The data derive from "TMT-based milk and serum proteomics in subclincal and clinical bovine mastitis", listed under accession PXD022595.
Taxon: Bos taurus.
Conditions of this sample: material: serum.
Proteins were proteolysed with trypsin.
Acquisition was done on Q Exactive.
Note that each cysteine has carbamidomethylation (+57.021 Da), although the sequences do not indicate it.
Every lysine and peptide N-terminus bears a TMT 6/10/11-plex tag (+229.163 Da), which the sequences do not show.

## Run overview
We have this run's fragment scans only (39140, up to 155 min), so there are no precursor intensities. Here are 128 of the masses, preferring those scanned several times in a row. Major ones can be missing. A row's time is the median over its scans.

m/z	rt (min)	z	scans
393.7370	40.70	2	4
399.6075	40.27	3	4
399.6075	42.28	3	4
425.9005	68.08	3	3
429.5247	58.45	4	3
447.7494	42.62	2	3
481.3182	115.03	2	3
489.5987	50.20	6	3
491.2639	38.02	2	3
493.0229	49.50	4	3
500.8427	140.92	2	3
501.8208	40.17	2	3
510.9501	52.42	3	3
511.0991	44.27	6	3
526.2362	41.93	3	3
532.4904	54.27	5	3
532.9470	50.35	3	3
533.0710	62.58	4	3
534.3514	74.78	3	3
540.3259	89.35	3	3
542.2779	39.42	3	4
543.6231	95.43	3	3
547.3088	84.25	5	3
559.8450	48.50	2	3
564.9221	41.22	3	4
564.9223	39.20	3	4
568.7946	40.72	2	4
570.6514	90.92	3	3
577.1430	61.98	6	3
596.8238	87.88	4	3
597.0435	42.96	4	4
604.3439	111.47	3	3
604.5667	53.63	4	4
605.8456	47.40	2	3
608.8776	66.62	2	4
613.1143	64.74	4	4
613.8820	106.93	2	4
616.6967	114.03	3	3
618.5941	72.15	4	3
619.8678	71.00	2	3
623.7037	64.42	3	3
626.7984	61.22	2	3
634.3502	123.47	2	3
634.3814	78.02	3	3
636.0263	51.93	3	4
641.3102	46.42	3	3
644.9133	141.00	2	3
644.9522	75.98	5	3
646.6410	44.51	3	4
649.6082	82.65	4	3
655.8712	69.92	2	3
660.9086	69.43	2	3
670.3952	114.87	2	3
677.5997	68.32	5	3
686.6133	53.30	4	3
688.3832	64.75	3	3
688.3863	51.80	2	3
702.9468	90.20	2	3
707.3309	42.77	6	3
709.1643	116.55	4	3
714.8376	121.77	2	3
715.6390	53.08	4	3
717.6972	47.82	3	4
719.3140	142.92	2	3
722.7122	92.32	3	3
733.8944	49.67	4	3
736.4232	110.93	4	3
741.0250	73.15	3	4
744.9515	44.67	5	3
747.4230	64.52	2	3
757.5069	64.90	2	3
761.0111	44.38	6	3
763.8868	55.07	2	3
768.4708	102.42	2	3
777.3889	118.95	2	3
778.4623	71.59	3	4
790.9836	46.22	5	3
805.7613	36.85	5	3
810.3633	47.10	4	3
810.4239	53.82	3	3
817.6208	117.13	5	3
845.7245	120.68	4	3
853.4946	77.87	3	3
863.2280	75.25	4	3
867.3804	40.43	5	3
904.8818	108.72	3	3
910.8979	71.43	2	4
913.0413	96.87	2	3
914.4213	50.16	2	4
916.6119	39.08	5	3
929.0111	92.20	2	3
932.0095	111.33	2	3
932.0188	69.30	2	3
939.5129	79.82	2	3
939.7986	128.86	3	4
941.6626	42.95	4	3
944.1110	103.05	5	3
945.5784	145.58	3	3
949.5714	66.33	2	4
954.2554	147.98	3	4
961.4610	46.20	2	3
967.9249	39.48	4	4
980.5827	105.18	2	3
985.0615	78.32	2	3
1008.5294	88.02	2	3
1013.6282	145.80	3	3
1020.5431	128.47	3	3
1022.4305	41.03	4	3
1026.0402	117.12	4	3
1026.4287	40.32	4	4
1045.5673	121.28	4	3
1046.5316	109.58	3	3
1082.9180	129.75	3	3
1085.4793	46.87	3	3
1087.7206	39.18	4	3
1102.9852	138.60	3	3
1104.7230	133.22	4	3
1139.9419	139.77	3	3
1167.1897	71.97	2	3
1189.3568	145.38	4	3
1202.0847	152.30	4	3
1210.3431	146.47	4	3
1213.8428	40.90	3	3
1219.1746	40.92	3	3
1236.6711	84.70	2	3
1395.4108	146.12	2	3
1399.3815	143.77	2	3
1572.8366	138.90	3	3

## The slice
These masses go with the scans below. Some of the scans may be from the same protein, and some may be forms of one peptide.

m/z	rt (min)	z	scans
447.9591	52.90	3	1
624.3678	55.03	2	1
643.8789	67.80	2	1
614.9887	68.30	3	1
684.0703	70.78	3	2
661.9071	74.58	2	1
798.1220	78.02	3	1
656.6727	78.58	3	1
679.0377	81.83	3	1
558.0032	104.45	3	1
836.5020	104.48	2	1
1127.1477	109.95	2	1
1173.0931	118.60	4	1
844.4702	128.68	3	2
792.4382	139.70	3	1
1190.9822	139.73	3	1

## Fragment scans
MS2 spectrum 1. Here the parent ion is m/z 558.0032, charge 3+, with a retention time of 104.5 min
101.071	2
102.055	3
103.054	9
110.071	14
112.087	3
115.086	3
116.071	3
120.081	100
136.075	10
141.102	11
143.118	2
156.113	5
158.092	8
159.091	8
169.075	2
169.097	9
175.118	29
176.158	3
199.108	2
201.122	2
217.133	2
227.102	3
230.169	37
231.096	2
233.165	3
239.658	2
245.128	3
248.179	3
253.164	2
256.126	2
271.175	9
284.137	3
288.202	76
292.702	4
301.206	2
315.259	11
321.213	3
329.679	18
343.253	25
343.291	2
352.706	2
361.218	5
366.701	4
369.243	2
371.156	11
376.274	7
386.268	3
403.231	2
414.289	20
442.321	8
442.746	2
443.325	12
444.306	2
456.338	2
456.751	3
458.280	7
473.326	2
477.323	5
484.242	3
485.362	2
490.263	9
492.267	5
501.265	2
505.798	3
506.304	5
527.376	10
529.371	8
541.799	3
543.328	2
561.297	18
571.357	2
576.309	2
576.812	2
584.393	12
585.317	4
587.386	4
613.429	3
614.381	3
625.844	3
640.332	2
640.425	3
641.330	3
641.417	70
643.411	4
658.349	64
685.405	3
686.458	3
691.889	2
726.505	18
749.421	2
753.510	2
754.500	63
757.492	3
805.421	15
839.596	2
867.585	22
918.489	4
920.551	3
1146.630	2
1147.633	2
Fragment annotation:
m/z 175.118: y1
m/z 288.202: y2
m/z 403.231: y3
m/z 490.263: y4
m/z 561.297: y5
m/z 658.349: y6
m/z 329.679: y6++
m/z 805.421: y7
m/z 343.253: b1
m/z 414.289: b2
m/z 527.376: b3
m/z 584.393: b4
m/z 641.417: b5
m/z 754.500: b6
m/z 867.585: b7
m/z 158.092: y1-NH3
m/z 271.175: y2-NH3
m/z 640.332: y6-H2O
m/z 641.330: y6-NH3
m/z 315.259: a1
m/z 726.505: a6
m/z 141.102: internal-PA-CO
m/z 169.097: internal-PA
m/z 217.133: internal-FP-CO
m/z 245.128: internal-FP
m/z 256.126: internal-PAS
m/z 371.156: internal-PASD
m/z 484.242: internal-PASDL
m/z 112.087: imm. R-NH3
m/z 120.081: imm. F
m/z 230.169: whole tag
Best candidate: IALGGLLFPASDLR
Posterior probability: 99%

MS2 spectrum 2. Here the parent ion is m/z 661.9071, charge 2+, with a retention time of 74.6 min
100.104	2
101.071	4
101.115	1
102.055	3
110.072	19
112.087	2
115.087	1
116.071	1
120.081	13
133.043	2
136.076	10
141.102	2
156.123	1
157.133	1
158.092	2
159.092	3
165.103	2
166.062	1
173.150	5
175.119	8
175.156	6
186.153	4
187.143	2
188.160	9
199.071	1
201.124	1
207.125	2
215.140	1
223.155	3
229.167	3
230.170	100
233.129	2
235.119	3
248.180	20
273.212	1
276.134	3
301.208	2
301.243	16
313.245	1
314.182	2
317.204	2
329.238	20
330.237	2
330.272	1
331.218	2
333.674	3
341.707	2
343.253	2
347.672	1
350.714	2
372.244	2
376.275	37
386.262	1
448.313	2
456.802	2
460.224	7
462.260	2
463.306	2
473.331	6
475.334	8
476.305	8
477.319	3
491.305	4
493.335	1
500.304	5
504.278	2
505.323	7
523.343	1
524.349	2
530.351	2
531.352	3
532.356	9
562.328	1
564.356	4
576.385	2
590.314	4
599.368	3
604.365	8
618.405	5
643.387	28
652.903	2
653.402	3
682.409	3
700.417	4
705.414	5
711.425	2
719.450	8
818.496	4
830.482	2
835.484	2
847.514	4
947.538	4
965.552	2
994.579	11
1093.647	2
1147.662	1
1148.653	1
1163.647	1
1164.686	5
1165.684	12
Fragment annotation:
m/z 376.275: y1
m/z 505.323: y2
m/z 618.405: y3
m/z 719.450: y4
m/z 847.514: y5
m/z 994.579: y6
m/z 329.238: b1
m/z 476.305: b2
m/z 604.365: b3
m/z 705.414: b4
m/z 818.496: b5
m/z 947.538: b6
m/z 830.482: y5-NH3
m/z 301.243: a1
m/z 448.313: a2
m/z 652.903: precursor-H2O++
m/z 101.071: imm. Q
m/z 102.055: imm. E
m/z 120.081: imm. F
m/z 230.170: whole tag
m/z 653.402: precursor-H2O++ iso1
Best candidate: VFQTLEK
Posterior probability: 99%

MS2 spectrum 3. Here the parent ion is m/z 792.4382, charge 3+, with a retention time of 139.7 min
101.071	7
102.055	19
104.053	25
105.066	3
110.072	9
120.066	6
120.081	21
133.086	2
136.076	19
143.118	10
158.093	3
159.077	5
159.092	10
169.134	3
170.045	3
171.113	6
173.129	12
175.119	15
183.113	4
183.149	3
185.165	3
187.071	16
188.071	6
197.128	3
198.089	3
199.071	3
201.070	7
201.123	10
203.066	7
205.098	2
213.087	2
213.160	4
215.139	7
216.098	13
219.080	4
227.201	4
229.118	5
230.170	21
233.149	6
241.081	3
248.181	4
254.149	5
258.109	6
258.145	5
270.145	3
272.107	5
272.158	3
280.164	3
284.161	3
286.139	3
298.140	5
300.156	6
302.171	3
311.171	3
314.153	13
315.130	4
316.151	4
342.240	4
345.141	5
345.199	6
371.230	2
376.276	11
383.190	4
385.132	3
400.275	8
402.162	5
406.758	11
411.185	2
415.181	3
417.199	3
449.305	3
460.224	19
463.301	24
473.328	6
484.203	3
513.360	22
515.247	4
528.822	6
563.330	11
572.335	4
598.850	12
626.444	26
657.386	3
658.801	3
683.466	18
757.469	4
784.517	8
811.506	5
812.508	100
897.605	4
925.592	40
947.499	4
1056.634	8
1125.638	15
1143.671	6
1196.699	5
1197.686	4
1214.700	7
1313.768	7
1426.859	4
Fragment annotation:
m/z 120.066: y1
m/z 233.149: y2
m/z 400.275: b2
m/z 513.360: b3
m/z 626.444: b4
m/z 683.466: b5
m/z 812.508: b6
m/z 925.592: b7
m/z 1056.634: b8
m/z 1143.671: b9
m/z 1214.700: b10
m/z 1313.768: b11
m/z 1426.859: b12
m/z 102.055: y1-H2O
m/z 215.139: y2-H2O
m/z 302.171: y3-H2O
m/z 417.199: y4-H2O
m/z 1196.699: b10-H2O
m/z 784.517: a6
m/z 258.145: internal-SAV
m/z 286.139: internal-GID
m/z 298.140: internal-IDS-H2O
m/z 300.156: internal-IGE
m/z 315.130: internal-QEG
m/z 316.151: internal-IDS
m/z 345.141: internal-SQE
m/z 371.230: internal-SAVL
m/z 402.162: internal-SQEG
m/z 415.181: internal-EGID
m/z 101.071: imm. Q
m/z 104.053: imm. M
m/z 230.170: whole tag
Best candidate: GLLIGEIMSAVLSQEGIDSLT
Posterior probability: 99%

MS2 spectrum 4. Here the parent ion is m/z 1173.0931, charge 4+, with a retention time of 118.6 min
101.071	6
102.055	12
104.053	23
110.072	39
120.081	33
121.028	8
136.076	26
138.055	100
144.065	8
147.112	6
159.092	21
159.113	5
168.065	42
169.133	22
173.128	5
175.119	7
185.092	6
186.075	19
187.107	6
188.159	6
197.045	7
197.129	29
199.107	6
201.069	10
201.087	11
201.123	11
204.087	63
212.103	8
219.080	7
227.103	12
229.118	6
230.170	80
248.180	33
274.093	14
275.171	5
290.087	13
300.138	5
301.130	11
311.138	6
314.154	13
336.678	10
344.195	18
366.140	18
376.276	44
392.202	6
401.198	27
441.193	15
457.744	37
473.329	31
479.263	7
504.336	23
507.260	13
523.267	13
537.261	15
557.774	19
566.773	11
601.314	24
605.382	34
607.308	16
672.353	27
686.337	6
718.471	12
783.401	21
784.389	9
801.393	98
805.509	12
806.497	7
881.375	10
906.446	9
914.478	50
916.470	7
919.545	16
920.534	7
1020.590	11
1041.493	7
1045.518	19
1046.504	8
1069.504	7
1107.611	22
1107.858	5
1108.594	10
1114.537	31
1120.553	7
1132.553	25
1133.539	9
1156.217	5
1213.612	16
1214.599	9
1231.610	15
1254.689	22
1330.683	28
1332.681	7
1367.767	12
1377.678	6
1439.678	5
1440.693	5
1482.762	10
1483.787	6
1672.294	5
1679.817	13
Fragment annotation:
m/z 376.276: y1
m/z 504.336: y2
m/z 605.382: y3
m/z 718.471: y4
m/z 805.509: y5
m/z 919.545: y6
m/z 1020.590: y7
m/z 1107.611: y8
m/z 1254.689: y9
m/z 1367.767: y10
m/z 1679.817: y26++
m/z 601.314: b4
m/z 672.353: b5
m/z 801.393: b6
m/z 914.478: b7
m/z 1045.518: b8
m/z 1132.553: b9
m/z 1231.610: b10
m/z 1330.683: b11
m/z 1107.858: b27+++
m/z 1114.537: b9-H2O
m/z 1213.612: b10-H2O
m/z 1214.599: b10-NH3
m/z 159.113: internal-SV-CO
m/z 169.133: internal-VP-CO
m/z 173.128: internal-SL-CO
m/z 187.107: internal-SV
m/z 197.129: internal-VP
m/z 201.069: internal-MS-H2O
m/z 201.087: internal-AE
m/z 201.123: internal-SL
m/z 219.080: internal-MS
m/z 229.118: internal-DI
m/z 301.130: internal-YH
m/z 311.138: internal-FY
m/z 344.195: internal-PVF
m/z 507.260: internal-PVFY
m/z 101.071: imm. Q
m/z 102.055: imm. E
m/z 104.053: imm. M
m/z 110.072: imm. H
m/z 120.081: imm. F
m/z 136.076: imm. Y
m/z 159.092: imm. W
m/z 230.170: whole tag
Best candidate: GNAEAELMSVVPVFYVYHYLEAGHNWDIFSTNSLTQK as its M+1 isotope
Posterior probability: 75%
Not ruled out: GNAEAELMSVVPVFYVYHYLEAGHN[Deamidated]WDIFSTNSLTQK (prob. 25%)
A deamidated peptide is hard to tell from a heavier isotope of the unmodified one.

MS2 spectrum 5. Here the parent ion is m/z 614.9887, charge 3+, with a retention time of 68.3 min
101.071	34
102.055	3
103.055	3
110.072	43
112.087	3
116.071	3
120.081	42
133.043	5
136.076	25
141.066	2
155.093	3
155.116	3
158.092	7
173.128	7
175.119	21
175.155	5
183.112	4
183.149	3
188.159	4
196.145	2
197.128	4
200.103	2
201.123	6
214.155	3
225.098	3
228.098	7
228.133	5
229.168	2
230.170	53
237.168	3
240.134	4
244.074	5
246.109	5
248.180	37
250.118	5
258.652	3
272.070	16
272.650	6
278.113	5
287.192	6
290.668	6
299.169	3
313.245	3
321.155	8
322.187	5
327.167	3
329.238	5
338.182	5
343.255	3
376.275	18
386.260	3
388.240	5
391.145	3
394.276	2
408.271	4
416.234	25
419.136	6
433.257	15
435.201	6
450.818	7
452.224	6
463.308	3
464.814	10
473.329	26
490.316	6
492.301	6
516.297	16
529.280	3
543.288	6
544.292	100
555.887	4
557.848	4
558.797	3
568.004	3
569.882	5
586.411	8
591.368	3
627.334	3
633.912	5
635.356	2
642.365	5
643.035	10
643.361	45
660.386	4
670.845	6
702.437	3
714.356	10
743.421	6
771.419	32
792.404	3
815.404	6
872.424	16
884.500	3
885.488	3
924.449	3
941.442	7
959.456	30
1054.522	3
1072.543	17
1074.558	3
Fragment annotation:
m/z 175.119: y1
m/z 338.182: y2
m/z 452.224: y3
m/z 714.356: y5
m/z 815.404: y6
m/z 872.424: y7
m/z 959.456: y8
m/z 1072.543: y9
m/z 287.192: b1
m/z 416.234: b2
m/z 544.292: b3
m/z 643.361: b4
m/z 771.419: b5
m/z 884.500: b6
m/z 158.092: y1-NH3
m/z 321.155: y2-NH3
m/z 435.201: y3-NH3
m/z 941.442: y8-H2O
m/z 1054.522: y9-H2O
m/z 388.240: a2
m/z 516.297: a3
m/z 743.421: a5
m/z 173.128: internal-LS-CO
m/z 183.112: internal-LS-H2O
m/z 201.123: internal-LS
m/z 228.098: internal-SGT-H2O
m/z 228.133: internal-QV
m/z 246.109: internal-SGT
m/z 250.118: internal-YN-CO
m/z 278.113: internal-YN
m/z 101.071: imm. Q
m/z 102.055: imm. E
m/z 112.087: imm. R-NH3
m/z 136.076: imm. Y
m/z 230.170: whole tag
Best candidate: GEQVQLSGTVYNYR
Posterior probability: 99%

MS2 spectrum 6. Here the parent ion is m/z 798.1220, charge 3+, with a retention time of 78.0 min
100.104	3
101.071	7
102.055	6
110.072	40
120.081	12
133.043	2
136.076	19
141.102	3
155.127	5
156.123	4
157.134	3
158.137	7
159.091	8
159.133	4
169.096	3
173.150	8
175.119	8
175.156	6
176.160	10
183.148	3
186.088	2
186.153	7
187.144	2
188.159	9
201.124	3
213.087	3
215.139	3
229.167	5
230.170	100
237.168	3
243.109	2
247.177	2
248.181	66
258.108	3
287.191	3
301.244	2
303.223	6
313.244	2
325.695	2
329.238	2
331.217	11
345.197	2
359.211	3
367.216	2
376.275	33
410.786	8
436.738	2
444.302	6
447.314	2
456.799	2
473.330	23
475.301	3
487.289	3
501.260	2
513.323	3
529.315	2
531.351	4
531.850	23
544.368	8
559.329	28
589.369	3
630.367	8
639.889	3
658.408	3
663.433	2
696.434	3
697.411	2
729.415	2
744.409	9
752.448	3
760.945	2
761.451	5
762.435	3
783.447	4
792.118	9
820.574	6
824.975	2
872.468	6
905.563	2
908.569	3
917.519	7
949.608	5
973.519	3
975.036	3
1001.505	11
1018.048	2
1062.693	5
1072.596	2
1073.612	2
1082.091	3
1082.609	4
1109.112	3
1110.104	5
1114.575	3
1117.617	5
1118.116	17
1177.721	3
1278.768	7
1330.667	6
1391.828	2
Fragment annotation:
m/z 376.275: y1
m/z 410.786: y3++
m/z 949.608: y4
m/z 1062.693: y5
m/z 531.850: y5++
m/z 1177.721: y6
m/z 589.369: y6++
m/z 1278.768: y7
m/z 639.889: y7++
m/z 696.434: y8++
m/z 760.945: y9++
m/z 824.975: y10++
m/z 917.519: y12++
m/z 975.036: y13++
m/z 331.217: b1
m/z 444.302: b2
m/z 559.329: b3
m/z 630.367: b4
m/z 744.409: b5
m/z 872.468: b6
m/z 1001.505: b7
m/z 1330.667: b10
m/z 303.223: a1
m/z 973.519: a7
m/z 792.118: precursor-H2O+++
m/z 101.071: imm. Q
m/z 102.055: imm. E
m/z 230.170: whole tag
Best candidate: TLDANQEITDLESKK
Posterior probability: 99%

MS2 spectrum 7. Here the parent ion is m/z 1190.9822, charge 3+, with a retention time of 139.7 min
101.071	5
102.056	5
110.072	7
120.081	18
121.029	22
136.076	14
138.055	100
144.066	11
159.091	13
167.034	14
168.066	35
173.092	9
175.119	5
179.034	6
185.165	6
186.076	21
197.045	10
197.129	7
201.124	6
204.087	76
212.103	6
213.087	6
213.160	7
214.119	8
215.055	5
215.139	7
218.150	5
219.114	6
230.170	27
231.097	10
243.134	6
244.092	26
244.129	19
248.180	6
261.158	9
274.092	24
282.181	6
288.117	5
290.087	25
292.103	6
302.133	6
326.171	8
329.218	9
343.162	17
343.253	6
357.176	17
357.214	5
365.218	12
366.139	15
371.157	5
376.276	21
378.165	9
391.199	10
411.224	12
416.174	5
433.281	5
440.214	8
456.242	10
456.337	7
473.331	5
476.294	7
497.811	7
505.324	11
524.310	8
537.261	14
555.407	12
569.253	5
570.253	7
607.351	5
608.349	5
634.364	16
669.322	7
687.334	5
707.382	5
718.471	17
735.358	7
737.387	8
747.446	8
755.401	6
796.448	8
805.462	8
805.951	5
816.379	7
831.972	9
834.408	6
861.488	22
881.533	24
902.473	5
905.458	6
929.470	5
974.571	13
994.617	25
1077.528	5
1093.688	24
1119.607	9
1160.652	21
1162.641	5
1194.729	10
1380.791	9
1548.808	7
Fragment annotation:
m/z 376.276: y1
m/z 505.324: y2
m/z 634.364: y3
m/z 747.446: y4
m/z 861.488: y5
m/z 974.571: y6
m/z 1160.652: y7
m/z 1548.808: y11
m/z 343.253: b1
m/z 456.337: b2
m/z 555.407: b3
m/z 718.471: b4
m/z 881.533: b5
m/z 994.617: b6
m/z 1093.688: b7
m/z 1194.729: b8
m/z 1380.791: b10
m/z 365.218: y4-H2O++
m/z 288.117: internal-TGE
m/z 302.133: internal-TAE
m/z 357.176: internal-NIE
m/z 416.174: internal-TGEQ
m/z 101.071: imm. Q
m/z 102.056: imm. E
m/z 136.076: imm. Y
m/z 159.091: imm. W
m/z 230.170: whole tag
Best candidate: LLVYYIVTGEQTAELVSDSVWLNIEEK as its M+1 isotope
Posterior probability: 85%
Not ruled out: LLVYYIVTGEQ[Deamidated]TAELVSDSVWLNIEEK (prob. 15%)
A deamidated peptide is hard to tell from a heavier isotope of the unmodified one.

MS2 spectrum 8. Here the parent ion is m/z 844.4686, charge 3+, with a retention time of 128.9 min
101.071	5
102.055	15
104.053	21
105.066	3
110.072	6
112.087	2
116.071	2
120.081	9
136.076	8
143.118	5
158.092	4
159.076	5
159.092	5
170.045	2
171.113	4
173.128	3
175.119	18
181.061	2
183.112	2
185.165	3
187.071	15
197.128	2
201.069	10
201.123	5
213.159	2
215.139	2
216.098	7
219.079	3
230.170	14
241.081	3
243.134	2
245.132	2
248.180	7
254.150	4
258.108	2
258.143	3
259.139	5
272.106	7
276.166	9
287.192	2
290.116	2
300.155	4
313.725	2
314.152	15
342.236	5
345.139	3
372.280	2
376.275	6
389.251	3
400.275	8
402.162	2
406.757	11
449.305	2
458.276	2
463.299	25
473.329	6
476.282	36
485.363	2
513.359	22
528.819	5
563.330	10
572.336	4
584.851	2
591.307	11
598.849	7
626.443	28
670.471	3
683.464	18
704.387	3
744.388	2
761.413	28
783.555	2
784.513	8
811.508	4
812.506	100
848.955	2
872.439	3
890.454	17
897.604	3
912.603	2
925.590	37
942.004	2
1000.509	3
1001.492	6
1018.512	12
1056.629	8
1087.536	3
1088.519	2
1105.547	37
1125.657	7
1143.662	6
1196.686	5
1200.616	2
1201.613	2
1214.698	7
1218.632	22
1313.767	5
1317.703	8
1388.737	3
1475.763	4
Relative to scan 3, the neutral mass is about 156.09 Da heavier. The peaks in common include that scan's b4, b5, b6, b7, b8, b9, b10 and b11. Shifted by that mass: scan 3's y2 to 389.251 (y3 here).
Fragment annotation:
m/z 175.119: y1
m/z 276.166: y2
m/z 389.251: y3
m/z 476.282: y4
m/z 591.307: y5
m/z 704.387: y6
m/z 761.413: y7
m/z 890.454: y8
m/z 1018.512: y9
m/z 1105.547: y10
m/z 1218.632: y11
m/z 1317.703: y12
m/z 1388.737: y13
m/z 1475.763: y14
m/z 287.192: b1
m/z 400.275: b2
m/z 513.359: b3
m/z 626.443: b4
m/z 683.464: b5
m/z 812.506: b6
m/z 925.590: b7
m/z 1056.629: b8
m/z 1143.662: b9
m/z 1214.698: b10
m/z 1313.767: b11
m/z 158.092: y1-NH3
m/z 259.139: y2-NH3
m/z 458.276: y4-H2O
m/z 744.388: y7-NH3
m/z 872.439: y8-H2O
m/z 1000.509: y9-H2O
m/z 1001.492: y9-NH3
m/z 1087.536: y10-H2O
m/z 1088.519: y10-NH3
m/z 1200.616: y11-H2O
m/z 1201.613: y11-NH3
m/z 1125.657: b9-H2O
m/z 1196.686: b10-H2O
m/z 372.280: a2
m/z 485.363: a3
m/z 784.513: a6
m/z 143.118: internal-IG-CO
m/z 159.076: internal-SA
m/z 171.113: internal-IG
m/z 173.128: internal-LS-CO
m/z 183.112: internal-LS-H2O
m/z 185.165: internal-VL-CO
m/z 187.071: internal-GE
m/z 197.128: internal-LT-H2O
m/z 201.069: internal-MS-H2O
m/z 201.123: internal-LS
m/z 213.159: internal-VL
m/z 215.139: internal-LT
m/z 216.098: internal-SQ
m/z 219.079: internal-MS
m/z 243.134: internal-EI
m/z 245.132: internal-IM
m/z 258.108: internal-QE
m/z 258.143: internal-SAV
m/z 272.106: internal-MSA-H2O
m/z 290.116: internal-MSA
m/z 300.155: internal-IGE
m/z 345.139: internal-SQE
m/z 402.162: internal-SQEG
m/z 101.071: imm. Q
m/z 102.055: imm. E
m/z 104.053: imm. M
m/z 112.087: imm. R-NH3
m/z 230.170: whole tag
Best candidate: GLLIGEIMSAVLSQEGIDSLTR
Posterior probability: 99%

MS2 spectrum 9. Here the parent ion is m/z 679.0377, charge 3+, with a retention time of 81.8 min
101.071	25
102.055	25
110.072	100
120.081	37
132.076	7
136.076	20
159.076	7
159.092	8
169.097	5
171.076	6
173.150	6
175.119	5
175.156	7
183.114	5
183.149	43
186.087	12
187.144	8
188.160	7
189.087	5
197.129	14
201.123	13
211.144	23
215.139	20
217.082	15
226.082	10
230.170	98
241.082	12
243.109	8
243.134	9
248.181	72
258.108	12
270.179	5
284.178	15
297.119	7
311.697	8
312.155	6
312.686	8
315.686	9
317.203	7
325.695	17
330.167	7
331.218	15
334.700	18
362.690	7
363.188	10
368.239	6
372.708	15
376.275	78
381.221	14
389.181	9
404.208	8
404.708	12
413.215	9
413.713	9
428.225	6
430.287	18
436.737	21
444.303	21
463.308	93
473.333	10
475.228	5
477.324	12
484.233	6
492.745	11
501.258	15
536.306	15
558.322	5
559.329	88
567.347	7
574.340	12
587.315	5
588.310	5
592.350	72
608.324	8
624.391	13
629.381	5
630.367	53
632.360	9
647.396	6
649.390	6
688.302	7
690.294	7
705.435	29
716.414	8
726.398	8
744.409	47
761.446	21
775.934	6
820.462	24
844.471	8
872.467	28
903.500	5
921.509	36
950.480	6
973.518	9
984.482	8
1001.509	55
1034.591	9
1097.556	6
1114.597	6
Relative to scan 6, the neutral mass is about 357.25 Da lighter. The peaks in common include scan 6's b1, b2, b3, b4, b5, b6, b7 and y1. Shifted by that mass: scan 6's y4 to 592.350 (y3 here), y5 to 705.435 (y4 here), y6 to 820.462 (y5 here), y7 to 921.509 (y6 here).
Fragment annotation:
m/z 376.275: y1
m/z 463.308: y2
m/z 592.350: y3
m/z 705.435: y4
m/z 820.462: y5
m/z 921.509: y6
m/z 1034.591: y7
m/z 331.218: b1
m/z 444.303: b2
m/z 559.329: b3
m/z 630.367: b4
m/z 744.409: b5
m/z 872.467: b6
m/z 1001.509: b7
m/z 1114.597: b8
m/z 574.340: y3-H2O
m/z 903.500: y6-H2O
m/z 726.398: b5-H2O
m/z 984.482: b7-NH3
m/z 716.414: a5
m/z 844.471: a6
m/z 973.518: a7
m/z 312.155: internal-ITD-H2O
m/z 330.167: internal-ITD
m/z 101.071: imm. Q
m/z 102.055: imm. E
m/z 230.170: whole tag
Best candidate: TLDANQEITDLESK
Posterior probability: 99%

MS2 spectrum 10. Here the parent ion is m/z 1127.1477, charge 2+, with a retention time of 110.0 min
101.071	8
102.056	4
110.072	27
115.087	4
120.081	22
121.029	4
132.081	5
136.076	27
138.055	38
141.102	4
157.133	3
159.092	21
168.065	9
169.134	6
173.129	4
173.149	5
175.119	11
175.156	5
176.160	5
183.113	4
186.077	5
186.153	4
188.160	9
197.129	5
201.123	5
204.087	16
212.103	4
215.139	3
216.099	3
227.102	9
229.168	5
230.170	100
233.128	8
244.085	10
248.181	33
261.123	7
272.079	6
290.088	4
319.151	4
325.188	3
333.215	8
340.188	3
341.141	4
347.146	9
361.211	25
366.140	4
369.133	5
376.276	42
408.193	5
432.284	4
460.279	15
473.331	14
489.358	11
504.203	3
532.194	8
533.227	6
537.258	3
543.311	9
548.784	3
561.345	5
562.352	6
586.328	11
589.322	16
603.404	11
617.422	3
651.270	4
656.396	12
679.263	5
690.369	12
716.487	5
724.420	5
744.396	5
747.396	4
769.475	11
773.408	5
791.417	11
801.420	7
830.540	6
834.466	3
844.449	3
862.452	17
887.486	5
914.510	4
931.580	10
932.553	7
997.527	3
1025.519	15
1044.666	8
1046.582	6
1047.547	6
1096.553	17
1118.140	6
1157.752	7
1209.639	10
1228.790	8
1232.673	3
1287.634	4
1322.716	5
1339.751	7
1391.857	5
Fragment annotation:
m/z 376.276: y1
m/z 489.358: y2
m/z 603.404: y3
m/z 716.487: y4
m/z 830.540: y5
m/z 931.580: y6
m/z 1044.666: y7
m/z 1157.752: y8
m/z 1228.790: y9
m/z 1391.857: y10
m/z 361.211: b1
m/z 460.279: b2
m/z 589.322: b3
m/z 690.369: b4
m/z 791.417: b5
m/z 862.452: b6
m/z 1025.519: b7
m/z 1096.553: b8
m/z 1209.639: b9
m/z 1322.716: b10
m/z 773.408: b5-H2O
m/z 844.449: b6-H2O
m/z 333.215: a1
m/z 432.284: a2
m/z 997.527: a7
m/z 1118.140: precursor-H2O++
m/z 102.056: imm. E
m/z 136.076: imm. Y
m/z 230.170: whole tag
Best candidate: MVETTAYALLTNLNLK
Posterior probability: 99%

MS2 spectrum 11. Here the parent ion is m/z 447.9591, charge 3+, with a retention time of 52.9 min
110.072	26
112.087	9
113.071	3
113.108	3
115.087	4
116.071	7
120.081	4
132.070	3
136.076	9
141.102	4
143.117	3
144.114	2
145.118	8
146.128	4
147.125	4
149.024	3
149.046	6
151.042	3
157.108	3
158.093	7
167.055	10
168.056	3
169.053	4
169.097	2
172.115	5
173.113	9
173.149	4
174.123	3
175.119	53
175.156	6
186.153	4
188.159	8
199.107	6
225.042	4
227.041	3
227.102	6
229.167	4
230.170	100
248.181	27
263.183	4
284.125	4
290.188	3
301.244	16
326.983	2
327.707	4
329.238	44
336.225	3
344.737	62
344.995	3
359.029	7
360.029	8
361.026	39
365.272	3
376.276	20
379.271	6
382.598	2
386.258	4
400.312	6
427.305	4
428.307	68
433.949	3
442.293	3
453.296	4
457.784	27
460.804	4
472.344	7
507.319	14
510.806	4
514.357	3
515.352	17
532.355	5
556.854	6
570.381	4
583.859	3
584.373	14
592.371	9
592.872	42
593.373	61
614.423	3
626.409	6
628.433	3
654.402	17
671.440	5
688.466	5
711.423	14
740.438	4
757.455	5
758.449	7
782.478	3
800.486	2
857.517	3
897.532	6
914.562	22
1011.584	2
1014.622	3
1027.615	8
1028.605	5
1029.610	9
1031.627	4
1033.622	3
Fragment annotation:
m/z 175.119: y1
m/z 688.466: y4
m/z 344.737: y4++
m/z 914.562: y6
m/z 457.784: y6++
m/z 507.319: y7++
m/z 329.238: b1
m/z 428.307: b2
m/z 654.402: b4
m/z 711.423: b5
m/z 584.373: b7++
m/z 157.108: y1-H2O
m/z 158.093: y1-NH3
m/z 515.352: y2-NH3
m/z 614.423: y3-NH3
m/z 671.440: y4-NH3
m/z 336.225: y4-NH3++
m/z 800.486: y5-NH3
m/z 897.532: y6-NH3
m/z 301.244: a1
m/z 400.312: a2
m/z 626.409: a4
m/z 284.125: internal-PEG
m/z 514.357: internal-GVK
m/z 112.087: imm. R-NH3
m/z 230.170: whole tag
Best candidate: VVPEGVKR
Posterior probability: 99%

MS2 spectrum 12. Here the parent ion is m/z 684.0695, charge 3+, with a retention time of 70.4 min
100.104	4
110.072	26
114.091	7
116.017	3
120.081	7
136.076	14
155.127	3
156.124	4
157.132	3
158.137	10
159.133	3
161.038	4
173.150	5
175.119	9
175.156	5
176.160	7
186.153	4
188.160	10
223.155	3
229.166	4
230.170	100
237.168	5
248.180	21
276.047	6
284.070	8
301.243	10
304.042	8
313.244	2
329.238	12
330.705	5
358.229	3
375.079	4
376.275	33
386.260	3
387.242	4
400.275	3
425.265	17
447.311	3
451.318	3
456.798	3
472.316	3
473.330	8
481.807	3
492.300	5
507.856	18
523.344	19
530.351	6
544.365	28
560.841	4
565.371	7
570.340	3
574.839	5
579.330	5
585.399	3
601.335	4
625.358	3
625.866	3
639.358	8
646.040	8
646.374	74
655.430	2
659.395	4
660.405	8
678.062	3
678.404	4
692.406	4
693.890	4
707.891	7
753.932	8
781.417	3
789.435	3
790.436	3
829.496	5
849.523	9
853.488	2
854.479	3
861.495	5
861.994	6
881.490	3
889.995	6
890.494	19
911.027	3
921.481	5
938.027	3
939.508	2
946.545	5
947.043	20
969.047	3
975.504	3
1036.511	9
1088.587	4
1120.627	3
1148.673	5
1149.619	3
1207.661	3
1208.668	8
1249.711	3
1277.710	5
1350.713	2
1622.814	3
Fragment annotation:
m/z 376.275: y1
m/z 447.311: y2
m/z 544.365: y3
m/z 451.318: y4++
m/z 507.856: y5++
m/z 565.371: y6++
m/z 861.495: y11++
m/z 329.238: b1
m/z 492.300: b2
m/z 579.330: b3
m/z 921.481: b6
m/z 1036.511: b7
m/z 753.932: b9++
m/z 789.435: b5-NH3
m/z 301.243: a1
m/z 678.404: precursor-NH3+++
m/z 136.076: imm. Y
m/z 230.170: whole tag
m/z 861.994: y11++ iso1
Best candidate: VYSLNDDLKPAK
Posterior probability: 90%

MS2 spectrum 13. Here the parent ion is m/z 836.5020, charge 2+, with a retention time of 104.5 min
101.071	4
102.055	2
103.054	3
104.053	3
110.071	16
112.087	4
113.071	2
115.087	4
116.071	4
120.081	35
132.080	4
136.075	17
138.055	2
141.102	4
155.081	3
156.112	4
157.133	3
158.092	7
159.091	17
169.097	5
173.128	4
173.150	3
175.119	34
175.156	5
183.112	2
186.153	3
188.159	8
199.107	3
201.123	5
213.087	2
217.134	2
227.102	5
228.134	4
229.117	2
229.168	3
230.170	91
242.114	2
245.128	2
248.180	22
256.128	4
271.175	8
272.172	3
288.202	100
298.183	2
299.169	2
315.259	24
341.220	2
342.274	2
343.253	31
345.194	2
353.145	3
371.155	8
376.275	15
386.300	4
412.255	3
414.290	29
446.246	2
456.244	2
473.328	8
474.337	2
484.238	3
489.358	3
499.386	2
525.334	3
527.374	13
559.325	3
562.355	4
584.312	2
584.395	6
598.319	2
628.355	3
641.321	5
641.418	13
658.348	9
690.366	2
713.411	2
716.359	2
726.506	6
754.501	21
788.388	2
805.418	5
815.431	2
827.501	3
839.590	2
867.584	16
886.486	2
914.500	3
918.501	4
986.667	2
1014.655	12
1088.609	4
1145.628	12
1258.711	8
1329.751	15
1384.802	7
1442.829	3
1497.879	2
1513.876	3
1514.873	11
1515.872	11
The same neutral mass as scan 1, at another charge and at about the same time. Shared peaks include that scan's b4, b5, b6, b7, y1, y2, y6 and y7.
Fragment annotation:
m/z 175.119: y1
m/z 288.202: y2
m/z 658.348: y6
m/z 805.418: y7
m/z 918.501: y8
m/z 1088.609: y10
m/z 1145.628: y11
m/z 1258.711: y12
m/z 1329.751: y13
m/z 343.253: b1
m/z 414.290: b2
m/z 527.374: b3
m/z 584.395: b4
m/z 641.418: b5
m/z 754.501: b6
m/z 867.584: b7
m/z 1014.655: b8
m/z 1384.802: b12
m/z 1497.879: b13
m/z 158.092: y1-NH3
m/z 271.175: y2-NH3
m/z 641.321: y6-NH3
m/z 788.388: y7-NH3
m/z 315.259: a1
m/z 386.300: a2
m/z 726.506: a6
m/z 839.590: a7
m/z 827.501: precursor-H2O++
m/z 141.102: internal-PA-CO
m/z 169.097: internal-PA
m/z 201.123: internal-DL-CO
m/z 217.134: internal-FP-CO
m/z 228.134: internal-LGG
m/z 229.117: internal-DL
m/z 245.128: internal-FP
m/z 256.128: internal-PAS
m/z 299.169: internal-ALGG
m/z 341.220: internal-LGGL
m/z 371.155: internal-PASD
m/z 484.238: internal-PASDL
m/z 112.087: imm. R-NH3
m/z 120.081: imm. F
m/z 230.170: whole tag
Best candidate: IALGGLLFPASDLR
Posterior probability: 99%

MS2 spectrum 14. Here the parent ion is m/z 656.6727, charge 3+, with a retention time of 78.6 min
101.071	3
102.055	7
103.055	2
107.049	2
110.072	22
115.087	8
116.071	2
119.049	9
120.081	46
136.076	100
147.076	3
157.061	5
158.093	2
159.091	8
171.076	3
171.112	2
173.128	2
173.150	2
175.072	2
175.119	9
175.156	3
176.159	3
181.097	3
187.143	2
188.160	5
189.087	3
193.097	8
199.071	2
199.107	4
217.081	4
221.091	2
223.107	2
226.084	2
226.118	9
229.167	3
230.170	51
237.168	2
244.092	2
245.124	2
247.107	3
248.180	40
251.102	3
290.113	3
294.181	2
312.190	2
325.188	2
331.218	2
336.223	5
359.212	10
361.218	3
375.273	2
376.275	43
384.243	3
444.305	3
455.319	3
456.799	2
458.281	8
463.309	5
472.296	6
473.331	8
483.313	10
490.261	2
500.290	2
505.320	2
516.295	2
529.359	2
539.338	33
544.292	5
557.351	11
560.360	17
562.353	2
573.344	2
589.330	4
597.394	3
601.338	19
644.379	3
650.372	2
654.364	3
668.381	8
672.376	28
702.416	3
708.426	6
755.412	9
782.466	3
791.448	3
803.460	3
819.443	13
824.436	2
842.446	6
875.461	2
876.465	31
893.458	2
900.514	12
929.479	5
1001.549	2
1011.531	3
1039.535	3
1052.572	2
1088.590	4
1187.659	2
Fragment annotation:
m/z 376.275: y1
m/z 539.338: y2
m/z 668.381: y3
m/z 755.412: y4
m/z 842.446: y5
m/z 929.479: y6
m/z 359.212: b1
m/z 472.296: b2
m/z 601.338: b3
m/z 672.376: b4
m/z 819.443: b5
m/z 876.465: b6
m/z 1039.535: b7
m/z 650.372: y3-H2O
m/z 824.436: y5-H2O
m/z 654.364: b4-H2O
m/z 331.218: a1
m/z 444.305: a2
m/z 573.344: a3
m/z 644.379: a4
m/z 791.448: a5
m/z 1011.531: a7
m/z 147.076: internal-SS-CO
m/z 157.061: internal-SS-H2O
m/z 175.072: internal-SS
m/z 189.087: internal-SE-CO
m/z 193.097: internal-GY-CO
m/z 199.071: internal-SE-H2O
m/z 217.081: internal-SE
m/z 221.091: internal-GY
m/z 223.107: internal-YS-CO
m/z 251.102: internal-YS
m/z 102.055: imm. E
m/z 120.081: imm. F
m/z 136.076: imm. Y
m/z 230.170: whole tag
Best candidate: EIEAFGYSSSEYK
Posterior probability: 99%

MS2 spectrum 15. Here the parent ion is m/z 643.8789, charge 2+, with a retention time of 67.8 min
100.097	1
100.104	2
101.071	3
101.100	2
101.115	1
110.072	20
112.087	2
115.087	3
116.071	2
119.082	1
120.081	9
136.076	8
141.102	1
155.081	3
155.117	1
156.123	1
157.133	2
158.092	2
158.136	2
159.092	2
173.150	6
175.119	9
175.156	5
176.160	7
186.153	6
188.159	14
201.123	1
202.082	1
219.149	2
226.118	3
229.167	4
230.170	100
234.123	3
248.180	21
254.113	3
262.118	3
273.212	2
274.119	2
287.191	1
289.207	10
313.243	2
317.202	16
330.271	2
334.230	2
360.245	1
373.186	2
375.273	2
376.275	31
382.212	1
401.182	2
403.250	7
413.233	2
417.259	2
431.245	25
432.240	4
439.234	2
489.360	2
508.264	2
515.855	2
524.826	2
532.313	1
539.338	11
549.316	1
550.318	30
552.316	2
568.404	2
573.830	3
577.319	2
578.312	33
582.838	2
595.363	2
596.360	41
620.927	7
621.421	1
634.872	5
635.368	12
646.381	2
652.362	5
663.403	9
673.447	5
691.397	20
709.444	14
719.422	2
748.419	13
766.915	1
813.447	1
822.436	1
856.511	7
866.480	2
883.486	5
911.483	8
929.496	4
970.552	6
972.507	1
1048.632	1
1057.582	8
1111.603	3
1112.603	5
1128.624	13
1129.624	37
Fragment annotation:
m/z 376.275: y1
m/z 539.338: y2
m/z 596.360: y3
m/z 709.444: y4
m/z 856.511: y5
m/z 970.552: y6
m/z 317.202: b1
m/z 431.245: b2
m/z 578.312: b3
m/z 691.397: b4
m/z 748.419: b5
m/z 911.483: b6
m/z 413.233: b2-H2O
m/z 289.207: a1
m/z 403.250: a2
m/z 550.318: a3
m/z 663.403: a4
m/z 883.486: a6
m/z 634.872: precursor-H2O++
m/z 635.368: precursor-NH3++
m/z 234.123: internal-NF-CO
m/z 262.118: internal-NF
m/z 120.081: imm. F
m/z 136.076: imm. Y
m/z 230.170: whole tag
Best candidate: SNFIGYK
Posterior probability: 99%

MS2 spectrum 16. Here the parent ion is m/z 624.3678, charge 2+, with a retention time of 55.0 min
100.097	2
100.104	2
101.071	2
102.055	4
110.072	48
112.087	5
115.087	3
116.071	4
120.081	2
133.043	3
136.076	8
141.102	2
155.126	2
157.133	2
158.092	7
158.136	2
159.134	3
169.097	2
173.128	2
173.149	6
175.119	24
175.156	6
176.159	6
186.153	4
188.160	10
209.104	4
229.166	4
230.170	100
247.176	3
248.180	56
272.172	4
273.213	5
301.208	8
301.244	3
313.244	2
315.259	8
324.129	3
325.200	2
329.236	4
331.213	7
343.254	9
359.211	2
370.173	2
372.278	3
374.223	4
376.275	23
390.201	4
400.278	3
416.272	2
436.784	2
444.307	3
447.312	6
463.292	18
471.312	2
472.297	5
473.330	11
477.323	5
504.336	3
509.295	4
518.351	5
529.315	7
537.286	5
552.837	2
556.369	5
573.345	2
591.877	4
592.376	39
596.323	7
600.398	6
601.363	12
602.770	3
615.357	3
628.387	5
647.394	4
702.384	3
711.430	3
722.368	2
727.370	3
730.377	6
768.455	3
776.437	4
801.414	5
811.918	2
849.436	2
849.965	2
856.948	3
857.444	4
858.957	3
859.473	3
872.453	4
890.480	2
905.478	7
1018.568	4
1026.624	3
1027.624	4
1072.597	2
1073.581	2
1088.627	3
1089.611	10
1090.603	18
Fragment annotation:
m/z 376.275: y1
m/z 447.312: y2
m/z 518.351: y3
m/z 647.394: y4
m/z 776.437: y5
m/z 905.478: y6
m/z 343.254: b1
m/z 472.297: b2
m/z 730.377: b4
m/z 801.414: b5
m/z 872.453: b6
m/z 315.259: a1
m/z 444.307: a2
m/z 573.345: a3
m/z 702.384: a4
m/z 615.357: precursor-H2O++
m/z 102.055: imm. E
m/z 230.170: whole tag
Best candidate: IEEEAAK
Posterior probability: 90%

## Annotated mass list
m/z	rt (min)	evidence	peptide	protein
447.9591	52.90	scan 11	VVPEGVKR	Complement C5 (F1MY85)
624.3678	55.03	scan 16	IEEEAAK	Complement C5 (F1MY85)
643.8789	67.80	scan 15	SNFIGYK	Complement C5 (F1MY85)
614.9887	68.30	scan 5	GEQVQLSGTVYNYR	Complement C5 (F1MY85)
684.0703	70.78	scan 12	VYSLNDDLKPAK	Complement C5 (F1MY85)
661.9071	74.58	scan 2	VFQTLEK	Complement C5 (F1MY85)
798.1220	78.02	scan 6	TLDANQEITDLESKK	Complement C5 (F1MY85)
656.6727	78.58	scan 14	EIEAFGYSSSEYK	Complement C5 (F1MY85)
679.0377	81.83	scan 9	TLDANQEITDLESK	Complement C5 (F1MY85)
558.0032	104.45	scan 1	IALGGLLFPASDLR	SHBG
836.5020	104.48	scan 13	IALGGLLFPASDLR	SHBG
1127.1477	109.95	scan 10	MVETTAYALLTNLNLK	Complement C5 (F1MY85)
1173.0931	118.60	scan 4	GNAEAELMSVVPVFYVYHYLEAGHNWDIFSTNSLTQK as its M+1 isotope (uncertain)	Complement C5 (F1MY85)
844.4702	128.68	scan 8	GLLIGEIMSAVLSQEGIDSLTR	Complement C5 (F1MY85)
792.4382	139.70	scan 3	GLLIGEIMSAVLSQEGIDSLT	Complement C5 (F1MY85)
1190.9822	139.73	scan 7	LLVYYIVTGEQTAELVSDSVWLNIEEK as its M+1 isotope	Complement C5 (F1MY85)

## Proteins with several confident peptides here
- Scans 2, 3, 4, 5, 6, 7, 8, 9, 10, 11, 12, 14, 15 and 16: 14 peptides of Complement C5 (C5, F1MY85). These scans cover residues 145-156, 235-241, 394-408, 540-566, 623-629, 683-689, 836-849, 929-936, 981-1002, 1006-1042, 1247-1262 and 1386-1398 of its 1677 residues.